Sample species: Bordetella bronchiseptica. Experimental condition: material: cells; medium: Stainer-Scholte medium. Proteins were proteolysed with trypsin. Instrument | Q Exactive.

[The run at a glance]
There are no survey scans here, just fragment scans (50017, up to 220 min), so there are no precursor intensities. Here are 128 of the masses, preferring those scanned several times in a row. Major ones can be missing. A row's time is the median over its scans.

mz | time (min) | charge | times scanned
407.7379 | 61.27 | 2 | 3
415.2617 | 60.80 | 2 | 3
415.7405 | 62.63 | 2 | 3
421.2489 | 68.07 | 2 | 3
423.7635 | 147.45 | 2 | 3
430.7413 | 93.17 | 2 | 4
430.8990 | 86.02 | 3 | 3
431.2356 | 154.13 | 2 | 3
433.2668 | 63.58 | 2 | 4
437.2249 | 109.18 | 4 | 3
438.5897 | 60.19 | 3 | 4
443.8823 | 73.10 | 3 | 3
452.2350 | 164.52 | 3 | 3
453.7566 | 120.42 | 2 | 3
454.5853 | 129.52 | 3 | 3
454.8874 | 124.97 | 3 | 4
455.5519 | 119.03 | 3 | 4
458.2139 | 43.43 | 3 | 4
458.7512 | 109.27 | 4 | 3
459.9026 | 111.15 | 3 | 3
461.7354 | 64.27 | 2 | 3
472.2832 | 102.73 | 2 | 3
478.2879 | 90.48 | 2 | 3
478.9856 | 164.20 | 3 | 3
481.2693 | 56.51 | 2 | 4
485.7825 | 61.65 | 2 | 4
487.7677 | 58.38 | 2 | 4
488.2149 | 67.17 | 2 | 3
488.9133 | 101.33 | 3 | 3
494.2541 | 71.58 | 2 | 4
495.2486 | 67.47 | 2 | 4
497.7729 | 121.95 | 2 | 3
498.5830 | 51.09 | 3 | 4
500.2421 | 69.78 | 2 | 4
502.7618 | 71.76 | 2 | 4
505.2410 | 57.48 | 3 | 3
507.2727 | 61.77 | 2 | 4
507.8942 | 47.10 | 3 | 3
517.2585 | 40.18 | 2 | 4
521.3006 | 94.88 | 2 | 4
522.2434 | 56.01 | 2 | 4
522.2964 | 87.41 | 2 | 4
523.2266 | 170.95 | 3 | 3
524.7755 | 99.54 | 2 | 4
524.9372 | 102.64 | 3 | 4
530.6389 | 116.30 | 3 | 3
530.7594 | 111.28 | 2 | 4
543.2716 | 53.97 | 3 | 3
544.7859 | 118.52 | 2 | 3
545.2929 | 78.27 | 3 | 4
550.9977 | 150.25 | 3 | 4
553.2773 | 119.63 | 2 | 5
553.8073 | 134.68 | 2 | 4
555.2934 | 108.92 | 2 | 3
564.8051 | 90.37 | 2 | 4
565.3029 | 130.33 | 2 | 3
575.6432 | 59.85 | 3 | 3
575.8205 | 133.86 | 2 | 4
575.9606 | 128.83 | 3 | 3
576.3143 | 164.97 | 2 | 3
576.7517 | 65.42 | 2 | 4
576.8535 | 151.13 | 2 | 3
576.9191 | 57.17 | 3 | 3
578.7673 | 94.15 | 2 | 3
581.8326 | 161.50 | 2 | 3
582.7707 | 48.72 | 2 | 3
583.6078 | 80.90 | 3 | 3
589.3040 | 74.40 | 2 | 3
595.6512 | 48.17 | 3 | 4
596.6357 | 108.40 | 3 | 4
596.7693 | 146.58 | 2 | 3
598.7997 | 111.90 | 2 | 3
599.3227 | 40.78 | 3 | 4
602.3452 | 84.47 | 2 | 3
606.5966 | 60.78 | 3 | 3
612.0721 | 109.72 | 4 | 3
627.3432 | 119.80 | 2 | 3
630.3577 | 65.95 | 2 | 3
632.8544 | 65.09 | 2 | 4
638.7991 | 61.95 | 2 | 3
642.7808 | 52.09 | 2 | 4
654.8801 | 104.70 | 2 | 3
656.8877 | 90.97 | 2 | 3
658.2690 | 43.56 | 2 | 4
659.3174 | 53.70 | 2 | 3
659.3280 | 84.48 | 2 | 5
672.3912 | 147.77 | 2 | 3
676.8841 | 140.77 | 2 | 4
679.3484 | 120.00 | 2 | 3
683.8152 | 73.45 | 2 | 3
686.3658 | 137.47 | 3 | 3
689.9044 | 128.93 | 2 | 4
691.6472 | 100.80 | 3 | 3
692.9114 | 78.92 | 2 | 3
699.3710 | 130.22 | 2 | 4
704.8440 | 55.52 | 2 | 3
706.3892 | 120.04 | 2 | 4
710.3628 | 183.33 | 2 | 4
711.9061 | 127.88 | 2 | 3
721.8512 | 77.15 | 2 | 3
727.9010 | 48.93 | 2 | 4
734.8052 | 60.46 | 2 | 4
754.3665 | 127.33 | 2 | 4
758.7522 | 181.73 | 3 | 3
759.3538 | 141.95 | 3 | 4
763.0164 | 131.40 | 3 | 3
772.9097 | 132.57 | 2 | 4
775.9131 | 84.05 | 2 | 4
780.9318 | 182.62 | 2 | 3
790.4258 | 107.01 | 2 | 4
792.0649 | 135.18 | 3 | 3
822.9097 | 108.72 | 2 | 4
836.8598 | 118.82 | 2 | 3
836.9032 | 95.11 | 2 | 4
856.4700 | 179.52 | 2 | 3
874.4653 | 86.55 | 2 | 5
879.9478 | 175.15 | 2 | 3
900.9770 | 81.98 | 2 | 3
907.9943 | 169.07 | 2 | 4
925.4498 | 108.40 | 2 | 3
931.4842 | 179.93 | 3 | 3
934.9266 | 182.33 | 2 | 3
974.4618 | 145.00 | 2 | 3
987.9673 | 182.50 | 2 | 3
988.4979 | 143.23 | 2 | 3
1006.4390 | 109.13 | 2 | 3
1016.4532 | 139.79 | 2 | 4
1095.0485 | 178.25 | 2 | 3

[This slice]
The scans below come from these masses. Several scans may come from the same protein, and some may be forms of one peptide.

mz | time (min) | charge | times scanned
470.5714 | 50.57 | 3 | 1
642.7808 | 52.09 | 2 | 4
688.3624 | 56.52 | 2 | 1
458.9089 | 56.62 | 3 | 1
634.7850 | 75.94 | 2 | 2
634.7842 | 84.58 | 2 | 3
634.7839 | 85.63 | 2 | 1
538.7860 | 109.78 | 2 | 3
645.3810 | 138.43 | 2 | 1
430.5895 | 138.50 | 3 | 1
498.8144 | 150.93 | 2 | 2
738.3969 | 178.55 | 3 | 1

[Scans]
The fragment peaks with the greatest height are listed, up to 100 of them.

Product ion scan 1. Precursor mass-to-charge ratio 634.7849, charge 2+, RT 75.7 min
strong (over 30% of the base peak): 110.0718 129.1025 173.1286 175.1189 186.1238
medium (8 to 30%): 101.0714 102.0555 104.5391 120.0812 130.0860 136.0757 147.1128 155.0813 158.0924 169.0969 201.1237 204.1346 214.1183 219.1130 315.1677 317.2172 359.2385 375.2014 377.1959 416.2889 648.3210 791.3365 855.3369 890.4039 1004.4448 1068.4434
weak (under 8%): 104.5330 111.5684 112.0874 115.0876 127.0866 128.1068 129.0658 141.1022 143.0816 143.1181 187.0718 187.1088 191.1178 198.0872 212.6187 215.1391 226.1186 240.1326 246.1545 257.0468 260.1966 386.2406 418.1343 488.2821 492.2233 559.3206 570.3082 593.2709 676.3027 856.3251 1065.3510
Marked peaks:
y1: 175.1189
y3: 377.1959
y4: 492.2233
y5: 593.2709
y7: 855.3369
y9: 1068.4434
b2: 201.1237
b3: 315.1677
b6: 676.3027
y1-NH3: 158.0924
y7-CH4SO: 791.3365
y8-CH4SO: 890.4039
y9-CH4SO: 1004.4448
a2: 173.1286
immonium R-NH3: 112.0874
Candidates:
  TVNVDM[Oxidation]TDAMR [99%]

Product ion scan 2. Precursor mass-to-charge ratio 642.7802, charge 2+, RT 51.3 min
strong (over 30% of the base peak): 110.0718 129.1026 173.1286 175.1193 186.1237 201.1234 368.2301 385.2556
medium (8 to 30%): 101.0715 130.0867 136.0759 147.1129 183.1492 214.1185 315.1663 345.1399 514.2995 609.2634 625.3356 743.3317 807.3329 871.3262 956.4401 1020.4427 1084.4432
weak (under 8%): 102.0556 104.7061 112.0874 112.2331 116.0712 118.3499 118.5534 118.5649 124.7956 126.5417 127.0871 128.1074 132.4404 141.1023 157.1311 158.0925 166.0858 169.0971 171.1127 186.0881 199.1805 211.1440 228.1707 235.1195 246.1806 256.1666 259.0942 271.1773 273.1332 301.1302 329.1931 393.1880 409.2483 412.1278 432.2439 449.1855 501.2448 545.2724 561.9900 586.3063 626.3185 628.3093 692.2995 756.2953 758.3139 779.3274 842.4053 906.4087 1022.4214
Compared with scan 1, this peptide measures about 15.99 Da heavier. The peaks in common include that scan's b2, b3 and y1. Shifted by that mass: that scan's y3 to 393.1880, y5 to 609.2634, y7 to 871.3262, y9 to 1084.4432.
Marked peaks:
y1: 175.1193
y3: 393.1880
y5: 609.2634
y6: 756.2953
y7: 871.3262
y9: 1084.4432
b2: 201.1234
b3: 315.1663
y1-NH3: 158.0925
y3-CH4SO: 329.1931
y6-CH4SO: 692.2995
y7-CH4SO: 807.3329
y9-CH4SO: 1020.4427
a2: 173.1286
immonium R-NH3: 112.0874
Candidates:
  TVNVDM[Oxidation]TDAM[Oxidation]R [99%]

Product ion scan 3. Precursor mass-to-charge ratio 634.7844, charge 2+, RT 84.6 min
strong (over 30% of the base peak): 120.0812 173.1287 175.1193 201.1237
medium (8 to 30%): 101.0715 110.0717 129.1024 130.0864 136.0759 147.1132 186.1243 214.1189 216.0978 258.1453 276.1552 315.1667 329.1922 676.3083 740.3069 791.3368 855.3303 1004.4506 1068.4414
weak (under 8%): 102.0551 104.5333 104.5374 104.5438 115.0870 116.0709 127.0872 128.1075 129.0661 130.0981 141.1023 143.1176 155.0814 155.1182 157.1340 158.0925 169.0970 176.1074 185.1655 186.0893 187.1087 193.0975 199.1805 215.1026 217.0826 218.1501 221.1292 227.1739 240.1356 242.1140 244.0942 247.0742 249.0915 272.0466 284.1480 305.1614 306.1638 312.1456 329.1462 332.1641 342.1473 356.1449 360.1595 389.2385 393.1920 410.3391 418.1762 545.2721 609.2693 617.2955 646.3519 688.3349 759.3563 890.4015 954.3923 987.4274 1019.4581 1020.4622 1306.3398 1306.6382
Same precursor as scan 1, but 9 min later. A modification may sit on another residue here, which would move the fragments between the two sites. Recurring here: scan 1's b2, b3, y1, y7 and y9.
Marked peaks:
y1: 175.1193
y3: 393.1920
y5: 609.2693
y6: 740.3069
y7: 855.3303
y9: 1068.4414
b2: 201.1237
b3: 315.1667
y1-NH3: 158.0925
y3-CH4SO: 329.1922
y5-CH4SO: 545.2721
y6-CH4SO: 676.3083
y7-CH4SO: 791.3368
y8-CH4SO: 890.4015
y9-CH4SO: 1004.4506
a2: 173.1287
NVD internal: 329.1462
Candidates:
  TVNVDMTDAM[Oxidation]R [98%]

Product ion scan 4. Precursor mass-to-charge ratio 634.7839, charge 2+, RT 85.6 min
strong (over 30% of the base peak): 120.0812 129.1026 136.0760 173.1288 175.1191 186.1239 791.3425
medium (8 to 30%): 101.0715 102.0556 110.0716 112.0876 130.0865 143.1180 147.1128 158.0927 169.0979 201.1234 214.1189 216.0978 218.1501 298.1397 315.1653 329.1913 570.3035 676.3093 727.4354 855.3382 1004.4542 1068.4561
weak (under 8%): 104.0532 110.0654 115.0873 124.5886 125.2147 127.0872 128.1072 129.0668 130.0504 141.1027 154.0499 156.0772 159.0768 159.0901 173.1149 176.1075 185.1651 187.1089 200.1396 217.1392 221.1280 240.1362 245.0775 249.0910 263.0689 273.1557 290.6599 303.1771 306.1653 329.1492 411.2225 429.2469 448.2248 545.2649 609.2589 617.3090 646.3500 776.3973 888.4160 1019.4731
The same precursor as scan 3. A modification may sit on another residue here, which would move the fragments between the two sites. Recurring here: that scan's b2, b3, y1, y7 and y9.
Marked peaks:
y1: 175.1191
y2: 306.1653
y7: 855.3382
y9: 1068.4561
b2: 201.1234
b3: 315.1653
b6: 676.3093
y1-NH3: 158.0927
y7-CH4SO: 791.3425
y9-CH4SO: 1004.4542
b3-NH3: 298.1397
a2: 173.1288
NVD internal: 329.1492
immonium M: 104.0532
immonium R-NH3: 112.0876
Candidates:
  TVNVDM[Oxidation]TDAMR [55%]
  TVNVDMTDAM[Oxidation]R [40%]
The fragments leave the site open.

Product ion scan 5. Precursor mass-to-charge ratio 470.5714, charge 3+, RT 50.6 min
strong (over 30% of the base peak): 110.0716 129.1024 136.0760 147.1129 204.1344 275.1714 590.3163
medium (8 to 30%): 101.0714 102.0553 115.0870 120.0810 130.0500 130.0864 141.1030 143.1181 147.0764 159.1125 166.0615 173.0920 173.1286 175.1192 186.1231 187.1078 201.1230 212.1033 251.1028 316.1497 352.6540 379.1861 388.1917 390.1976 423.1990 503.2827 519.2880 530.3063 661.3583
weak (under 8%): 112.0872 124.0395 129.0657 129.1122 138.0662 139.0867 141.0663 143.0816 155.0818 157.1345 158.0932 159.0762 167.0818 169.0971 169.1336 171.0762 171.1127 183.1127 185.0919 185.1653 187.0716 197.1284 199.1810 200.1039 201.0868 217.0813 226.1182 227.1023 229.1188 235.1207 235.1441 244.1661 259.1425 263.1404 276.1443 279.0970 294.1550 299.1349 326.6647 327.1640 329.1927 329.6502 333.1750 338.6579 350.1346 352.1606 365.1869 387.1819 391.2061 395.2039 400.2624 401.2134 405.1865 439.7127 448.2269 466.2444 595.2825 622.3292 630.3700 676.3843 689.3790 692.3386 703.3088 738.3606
Marked peaks:
y1: 147.1129
y2: 204.1344
y3: 275.1714
y4: 390.1976
y5: 503.2827
y6: 590.3163
y7: 689.3790
b1: 166.0615
b2: 294.1550
b3: 423.1990
b3^2+: 212.1033
y1-H2O: 129.1024
y1-NH3: 130.0864
y2-H2O: 186.1231
y2-NH3: 187.1078
b2-H2O: 276.1443
b3-H2O: 405.1865
b6-H2O^2+: 352.1606
b6-NH3^2+: 352.6540
b11-NH3^2+: 595.2825
a1: 138.0662
a3: 395.2039
PNS internal: 299.1349
SLD internal: 316.1497
immonium E: 102.0553
immonium H: 110.0716
Candidates:
  [Formyl]-HKEPNSVSLDAGK [90%]

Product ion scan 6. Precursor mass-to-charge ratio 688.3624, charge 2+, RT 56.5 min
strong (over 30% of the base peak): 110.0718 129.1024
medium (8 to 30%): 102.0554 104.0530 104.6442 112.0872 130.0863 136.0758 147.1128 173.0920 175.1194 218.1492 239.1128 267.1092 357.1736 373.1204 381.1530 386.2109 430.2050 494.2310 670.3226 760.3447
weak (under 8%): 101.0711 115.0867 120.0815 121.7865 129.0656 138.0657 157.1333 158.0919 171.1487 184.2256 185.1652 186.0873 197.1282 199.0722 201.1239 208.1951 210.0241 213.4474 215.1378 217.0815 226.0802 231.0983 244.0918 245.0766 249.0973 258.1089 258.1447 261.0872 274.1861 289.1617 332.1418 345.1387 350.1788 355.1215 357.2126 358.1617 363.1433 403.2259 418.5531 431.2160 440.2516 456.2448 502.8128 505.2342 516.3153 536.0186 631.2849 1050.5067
Marked peaks:
y1: 147.1128
y2: 218.1492
y4: 403.2259
y5: 516.3153
b2: 267.1092
b3: 381.1530
b4: 494.2310
b5: 631.2849
b6: 760.3447
b7^2+: 430.2050
y1-H2O: 129.1024
y1-NH3: 130.0863
y2-NH3: 201.1239
y4-NH3: 386.2109
b2-H2O: 249.0973
b3-H2O: 363.1433
a2: 239.1128
ENL internal: 357.1736
EVIN internal: 456.2448
immonium E: 102.0554
immonium H: 110.0718
Candidates:
  HENLHEVINAAK with an M+1 precursor [99%]

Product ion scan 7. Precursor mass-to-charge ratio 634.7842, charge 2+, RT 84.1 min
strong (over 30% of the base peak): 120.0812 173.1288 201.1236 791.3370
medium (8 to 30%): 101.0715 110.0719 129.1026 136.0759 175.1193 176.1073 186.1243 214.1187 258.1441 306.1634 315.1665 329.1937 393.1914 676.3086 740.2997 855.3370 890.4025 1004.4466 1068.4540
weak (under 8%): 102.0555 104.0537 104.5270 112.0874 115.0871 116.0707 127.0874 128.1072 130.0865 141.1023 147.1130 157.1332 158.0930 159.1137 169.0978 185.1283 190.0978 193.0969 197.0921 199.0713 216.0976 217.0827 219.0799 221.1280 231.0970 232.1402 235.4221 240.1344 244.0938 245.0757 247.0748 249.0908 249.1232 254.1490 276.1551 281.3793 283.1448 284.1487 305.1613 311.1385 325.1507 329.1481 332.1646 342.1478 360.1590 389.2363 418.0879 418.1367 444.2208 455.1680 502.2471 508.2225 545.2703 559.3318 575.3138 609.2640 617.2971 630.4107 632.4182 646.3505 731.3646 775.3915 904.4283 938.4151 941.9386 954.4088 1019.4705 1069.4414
Same precursor as scan 3. Recurring here: scan 3's b2, b3, y1, y3, y5, y6, y7 and y9.
Marked peaks:
y1: 175.1193
y3: 393.1914
y4: 508.2225
y5: 609.2640
y6: 740.2997
y7: 855.3370
y8: 954.4088
y9: 1068.4540
b2: 201.1236
b3: 315.1665
y1-NH3: 158.0930
y3-CH4SO: 329.1937
y4-CH4SO: 444.2208
y5-CH4SO: 545.2703
y6-CH4SO: 676.3086
y7-CH4SO: 791.3370
y8-CH4SO: 890.4025
y9-CH4SO: 1004.4466
a2: 173.1288
NVD internal: 329.1481
immonium M: 104.0537
immonium R-NH3: 112.0874
Candidates:
  TVNVDMTDAM[Oxidation]R [99%]
Probably mixed in: FTDEEATEAVR (2+, m/z 634.29): b2 249.1232, y5 575.3138, y6 646.3505, y7 775.3915, y9 1019.4705

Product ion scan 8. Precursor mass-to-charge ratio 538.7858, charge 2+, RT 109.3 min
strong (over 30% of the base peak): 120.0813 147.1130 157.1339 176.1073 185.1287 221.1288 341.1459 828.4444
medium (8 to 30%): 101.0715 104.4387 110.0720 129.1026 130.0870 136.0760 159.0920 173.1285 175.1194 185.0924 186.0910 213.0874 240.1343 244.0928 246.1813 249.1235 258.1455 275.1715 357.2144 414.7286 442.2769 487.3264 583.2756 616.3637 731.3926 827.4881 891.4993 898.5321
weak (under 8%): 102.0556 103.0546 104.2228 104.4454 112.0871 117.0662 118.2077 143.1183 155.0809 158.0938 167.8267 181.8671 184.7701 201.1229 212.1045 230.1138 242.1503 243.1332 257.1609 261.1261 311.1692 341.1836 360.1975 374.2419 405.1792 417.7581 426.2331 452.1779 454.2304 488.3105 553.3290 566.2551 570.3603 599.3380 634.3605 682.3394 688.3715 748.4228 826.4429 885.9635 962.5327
Marked peaks:
y1: 147.1130
y2: 246.1813
y4: 488.3105
y5: 616.3637
y6: 731.3926
y7: 828.4444
y7^2+: 414.7286
b2: 249.1235
y1-H2O: 129.1026
y1-NH3: 130.0870
y3-H2O: 357.2144
y5-NH3: 599.3380
a2: 221.1288
PDQ internal: 341.1459
PDQI internal: 454.2304
PDQIE internal: 583.2756
PDQIEV internal: 682.3394
immonium Q: 101.0715
immonium E: 102.0556
immonium F: 120.0813
Candidates:
  FTPDQIEVK [99%]
Probably mixed in: LAGSLM[Oxidation]LVQK (2+, m/z 538.31): b2 185.1287, b3 242.1503, y2 275.1715, y3 374.2419, y4 487.3264, y5 634.3605, y8 891.4993, y9 962.5327

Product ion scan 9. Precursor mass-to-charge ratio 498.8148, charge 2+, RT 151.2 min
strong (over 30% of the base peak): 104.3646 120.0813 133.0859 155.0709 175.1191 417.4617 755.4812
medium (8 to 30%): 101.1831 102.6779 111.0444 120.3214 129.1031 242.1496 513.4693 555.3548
Marked peaks:
y1: 175.1191
y5: 555.3548
y7: 755.4812
b2: 242.1496
Candidates:
  LQSLGLPLR [90%]

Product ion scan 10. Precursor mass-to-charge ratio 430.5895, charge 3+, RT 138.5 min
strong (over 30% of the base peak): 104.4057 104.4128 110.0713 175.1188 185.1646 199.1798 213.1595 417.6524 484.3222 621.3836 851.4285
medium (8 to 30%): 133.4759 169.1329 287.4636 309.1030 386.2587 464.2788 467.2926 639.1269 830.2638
Marked peaks:
y1: 175.1188
y4: 484.3222
y5: 621.3836
y7: 851.4285
b2: 213.1595
y4-NH3: 467.2926
a2: 185.1646
immonium H: 110.0713
Candidates:
  VLIIDDHPVLR [99%]

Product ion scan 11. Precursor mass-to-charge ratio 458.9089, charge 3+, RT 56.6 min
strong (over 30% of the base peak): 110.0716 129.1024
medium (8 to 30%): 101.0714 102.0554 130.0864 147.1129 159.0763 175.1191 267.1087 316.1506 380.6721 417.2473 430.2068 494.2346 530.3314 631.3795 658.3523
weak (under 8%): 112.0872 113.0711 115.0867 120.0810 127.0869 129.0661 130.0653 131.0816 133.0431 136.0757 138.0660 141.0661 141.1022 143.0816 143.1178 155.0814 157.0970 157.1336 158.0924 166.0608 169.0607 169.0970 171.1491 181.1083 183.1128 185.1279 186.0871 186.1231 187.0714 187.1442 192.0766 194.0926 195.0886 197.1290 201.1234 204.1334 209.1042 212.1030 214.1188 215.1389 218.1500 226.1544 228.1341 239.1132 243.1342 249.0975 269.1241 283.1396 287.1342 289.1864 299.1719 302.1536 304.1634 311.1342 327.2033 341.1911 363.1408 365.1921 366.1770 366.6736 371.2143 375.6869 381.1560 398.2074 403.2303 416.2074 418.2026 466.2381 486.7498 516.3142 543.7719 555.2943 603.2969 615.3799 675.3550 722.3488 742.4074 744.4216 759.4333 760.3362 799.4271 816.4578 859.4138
Marked peaks:
y1: 147.1129
y2: 218.1500
y3: 289.1864
y4: 403.2303
y5: 516.3142
y6: 615.3799
y7: 744.4216
b2: 267.1087
b3: 381.1560
b4: 494.2346
b5^2+: 316.1506
b6: 760.3362
b6^2+: 380.6721
b7: 859.4138
b7^2+: 430.2068
b8^2+: 486.7498
b9^2+: 543.7719
y1-H2O: 129.1024
y1-NH3: 130.0864
y2-NH3: 201.1234
b2-H2O: 249.0975
b3-H2O: 363.1408
a2: 239.1132
a4: 466.2381
AA-CO internal: 115.0867
AA internal: 143.0816
NA-CO internal: 158.0924
NA internal: 186.0871
NL internal: 228.1341
INA internal: 299.1719
VIN internal: 327.2033
NLH internal: 365.1921
HEV internal: 366.1770
immonium E: 102.0554
immonium H: 110.0716
Candidates:
  HENLHEVINAAK [99%]

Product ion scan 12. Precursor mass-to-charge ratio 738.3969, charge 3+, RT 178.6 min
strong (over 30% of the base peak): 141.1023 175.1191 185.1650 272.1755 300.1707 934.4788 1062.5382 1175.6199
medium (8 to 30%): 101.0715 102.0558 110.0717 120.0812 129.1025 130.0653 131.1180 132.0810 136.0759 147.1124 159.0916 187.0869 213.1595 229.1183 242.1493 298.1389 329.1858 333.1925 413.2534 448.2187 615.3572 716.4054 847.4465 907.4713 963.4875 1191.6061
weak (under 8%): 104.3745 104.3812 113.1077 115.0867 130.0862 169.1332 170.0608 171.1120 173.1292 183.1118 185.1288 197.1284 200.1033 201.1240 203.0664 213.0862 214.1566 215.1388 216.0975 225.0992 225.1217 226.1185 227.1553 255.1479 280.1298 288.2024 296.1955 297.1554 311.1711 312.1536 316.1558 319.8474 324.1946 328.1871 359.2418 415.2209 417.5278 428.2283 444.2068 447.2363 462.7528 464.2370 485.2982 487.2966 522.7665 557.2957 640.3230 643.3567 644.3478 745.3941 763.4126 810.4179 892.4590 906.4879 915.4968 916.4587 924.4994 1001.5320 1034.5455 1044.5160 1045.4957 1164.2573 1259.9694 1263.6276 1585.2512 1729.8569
Marked peaks: no assignments
Candidates: unidentified

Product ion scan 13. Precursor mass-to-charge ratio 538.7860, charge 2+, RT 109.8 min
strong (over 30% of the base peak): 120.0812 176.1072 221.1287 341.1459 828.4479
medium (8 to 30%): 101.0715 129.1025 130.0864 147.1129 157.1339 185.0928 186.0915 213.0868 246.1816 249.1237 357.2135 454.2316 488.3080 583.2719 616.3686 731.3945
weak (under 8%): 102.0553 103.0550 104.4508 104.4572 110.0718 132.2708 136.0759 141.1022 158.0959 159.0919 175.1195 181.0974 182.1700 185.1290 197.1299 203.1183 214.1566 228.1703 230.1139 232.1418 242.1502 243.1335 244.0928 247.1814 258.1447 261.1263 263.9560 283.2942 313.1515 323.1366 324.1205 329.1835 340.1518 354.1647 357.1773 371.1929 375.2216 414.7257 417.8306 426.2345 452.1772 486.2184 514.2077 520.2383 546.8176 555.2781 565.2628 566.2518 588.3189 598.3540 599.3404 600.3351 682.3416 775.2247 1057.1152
The same precursor as scan 8. The peaks in common include scan 8's b2, y1, y2, y4, y5, y6, y7 and y7^2+.
Marked peaks:
y1: 147.1129
y2: 246.1816
y3: 375.2216
y4: 488.3080
y5: 616.3686
y6: 731.3945
y7: 828.4479
y7^2+: 414.7257
b2: 249.1237
y1-H2O: 129.1025
y1-NH3: 130.0864
y2-H2O: 228.1703
y3-H2O: 357.2135
y5-H2O: 598.3540
y5-NH3: 599.3404
a2: 221.1287
PD-CO internal: 185.0928
PD internal: 213.0868
QI-CO internal: 214.1566
QI internal: 242.1502
IE internal: 243.1335
DQ internal: 244.0928
PDQ internal: 341.1459
DQI internal: 357.1773
QIE internal: 371.1929
PDQI internal: 454.2316
DQIE internal: 486.2184
PDQIE internal: 583.2719
PDQIEV internal: 682.3416
immonium Q: 101.0715
immonium E: 102.0553
immonium F: 120.0812
Candidates:
  FTPDQIEVK [99%]

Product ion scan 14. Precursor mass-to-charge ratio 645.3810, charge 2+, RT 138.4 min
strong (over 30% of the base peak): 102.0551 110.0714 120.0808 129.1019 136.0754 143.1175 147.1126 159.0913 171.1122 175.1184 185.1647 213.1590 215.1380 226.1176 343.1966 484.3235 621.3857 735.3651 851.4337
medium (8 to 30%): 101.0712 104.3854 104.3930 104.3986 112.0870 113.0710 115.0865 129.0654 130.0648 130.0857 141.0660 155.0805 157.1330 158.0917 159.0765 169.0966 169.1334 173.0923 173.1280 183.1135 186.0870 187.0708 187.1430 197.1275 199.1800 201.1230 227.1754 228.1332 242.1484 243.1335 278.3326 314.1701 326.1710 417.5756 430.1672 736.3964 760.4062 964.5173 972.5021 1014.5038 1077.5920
Same neutral mass as scan 10, in a different charge state and at about the same time. Recurring here: that scan's b2, y1, y4, y5 and y7.
Marked peaks:
y1: 175.1184
y4: 484.3235
y5: 621.3857
y7: 851.4337
y8: 964.5173
y9: 1077.5920
b2: 213.1590
y1-NH3: 158.0917
a2: 185.1647
immonium H: 110.0714
immonium R-NH3: 112.0870
Candidates:
  VLIIDDHPVLR [99%]

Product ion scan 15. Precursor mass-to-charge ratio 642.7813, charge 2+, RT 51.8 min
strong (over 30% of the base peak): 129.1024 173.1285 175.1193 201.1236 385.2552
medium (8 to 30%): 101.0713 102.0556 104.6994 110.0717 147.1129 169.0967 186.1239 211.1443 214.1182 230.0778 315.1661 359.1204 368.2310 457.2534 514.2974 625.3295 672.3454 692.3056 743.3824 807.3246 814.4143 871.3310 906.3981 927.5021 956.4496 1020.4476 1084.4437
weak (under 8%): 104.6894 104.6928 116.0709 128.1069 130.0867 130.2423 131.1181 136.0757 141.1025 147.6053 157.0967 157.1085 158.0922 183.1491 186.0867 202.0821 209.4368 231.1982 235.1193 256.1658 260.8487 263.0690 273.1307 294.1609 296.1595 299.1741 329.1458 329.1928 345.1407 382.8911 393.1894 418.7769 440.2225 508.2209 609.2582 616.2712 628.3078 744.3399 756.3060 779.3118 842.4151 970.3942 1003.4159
Same precursor as scan 2. Recurring here: scan 2's b2, b3, y1, y3, y5, y6, y7 and y9.
Marked peaks:
y1: 175.1193
y3: 393.1894
y4: 508.2209
y5: 609.2582
y6: 756.3060
y7: 871.3310
y8: 970.3942
y9: 1084.4437
b2: 201.1236
b3: 315.1661
y1-H2O: 157.1085
y1-NH3: 158.0922
y3-CH4SO: 329.1928
y6-CH4SO: 692.3056
y8-CH4SO: 906.3981
y9-CH4SO: 1020.4476
a2: 173.1285
NVD internal: 329.1458
Candidates:
  TVNVDM[Oxidation]TDAM[Oxidation]R [99%]
Probably mixed in: NDELAASQPGQR (2+, m/z 643.31): b2 230.0778, b3 359.1204, y4 457.2534, y6 672.3454, y7 743.3824, y8 814.4143, y9 927.5021

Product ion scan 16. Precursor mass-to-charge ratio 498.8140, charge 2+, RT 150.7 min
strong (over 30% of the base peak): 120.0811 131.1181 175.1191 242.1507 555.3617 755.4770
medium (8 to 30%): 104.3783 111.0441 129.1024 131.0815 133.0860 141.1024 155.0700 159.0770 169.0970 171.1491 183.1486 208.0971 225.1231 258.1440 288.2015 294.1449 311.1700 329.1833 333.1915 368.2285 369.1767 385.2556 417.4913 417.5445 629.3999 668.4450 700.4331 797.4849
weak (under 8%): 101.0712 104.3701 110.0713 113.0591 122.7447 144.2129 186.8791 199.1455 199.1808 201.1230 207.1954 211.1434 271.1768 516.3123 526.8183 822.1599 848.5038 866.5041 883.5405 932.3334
The same precursor as scan 9. The peaks in common include scan 9's b2, y1, y5 and y7.
Marked peaks:
y1: 175.1191
y2: 288.2015
y3: 385.2556
y5: 555.3617
y6: 668.4450
y7: 755.4770
y8: 883.5405
b2: 242.1507
b3: 329.1833
y2-NH3: 271.1768
y3-NH3: 368.2285
y8-NH3: 866.5041
b2-NH3: 225.1231
b3-H2O: 311.1700
LP-CO internal: 183.1486
SL internal: 201.1230
LP internal: 211.1434
SLG internal: 258.1440
immonium Q: 101.0712
Candidates:
  LQSLGLPLR [99%]

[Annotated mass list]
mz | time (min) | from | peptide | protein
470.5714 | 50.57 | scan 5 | [Formyl]-HKEPNSVSLDAGK | Copper-binding protein, plastocyanin/azurin family (A0ABR4RLE9)
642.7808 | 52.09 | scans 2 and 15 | TVNVDM[Oxidation]TDAM[Oxidation]R | Copper-binding protein, plastocyanin/azurin family (A0ABR4RLE9)
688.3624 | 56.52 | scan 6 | HENLHEVINAAK with an M+1 precursor | bvgA
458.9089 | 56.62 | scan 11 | HENLHEVINAAK | bvgA
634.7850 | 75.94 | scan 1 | TVNVDM[Oxidation]TDAMR | Copper-binding protein, plastocyanin/azurin family (A0ABR4RLE9)
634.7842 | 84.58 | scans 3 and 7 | TVNVDMTDAM[Oxidation]R | Copper-binding protein, plastocyanin/azurin family (A0ABR4RLE9)
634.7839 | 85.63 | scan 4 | TVNVDM[Oxidation]TDAMR (site uncertain) | Copper-binding protein, plastocyanin/azurin family (A0ABR4RLE9)
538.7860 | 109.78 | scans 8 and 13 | FTPDQIEVK | Copper-binding protein, plastocyanin/azurin family (A0ABR4RLE9)
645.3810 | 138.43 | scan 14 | VLIIDDHPVLR | bvgA
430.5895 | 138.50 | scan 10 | VLIIDDHPVLR | bvgA
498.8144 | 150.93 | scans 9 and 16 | LQSLGLPLR | bvgA
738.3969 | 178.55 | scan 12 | no label | -

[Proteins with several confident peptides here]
- Scans 1, 2, 3, 4, 5, 7, 8, 13 and 15: 3 peptides of Copper-binding protein, plastocyanin/azurin family (L490_4405, A0ABR4RLE9). These scans cover residues 52-71 and 113-125 of its 160 residues.
- Scans 6, 9, 10, 11, 14 and 16: 3 peptides of Virulence factors putative positive transcription regulator BvgA (bvgA, P0A4H3). These scans cover residues 5-15, 69-77 and 105-116 of its 209 residues.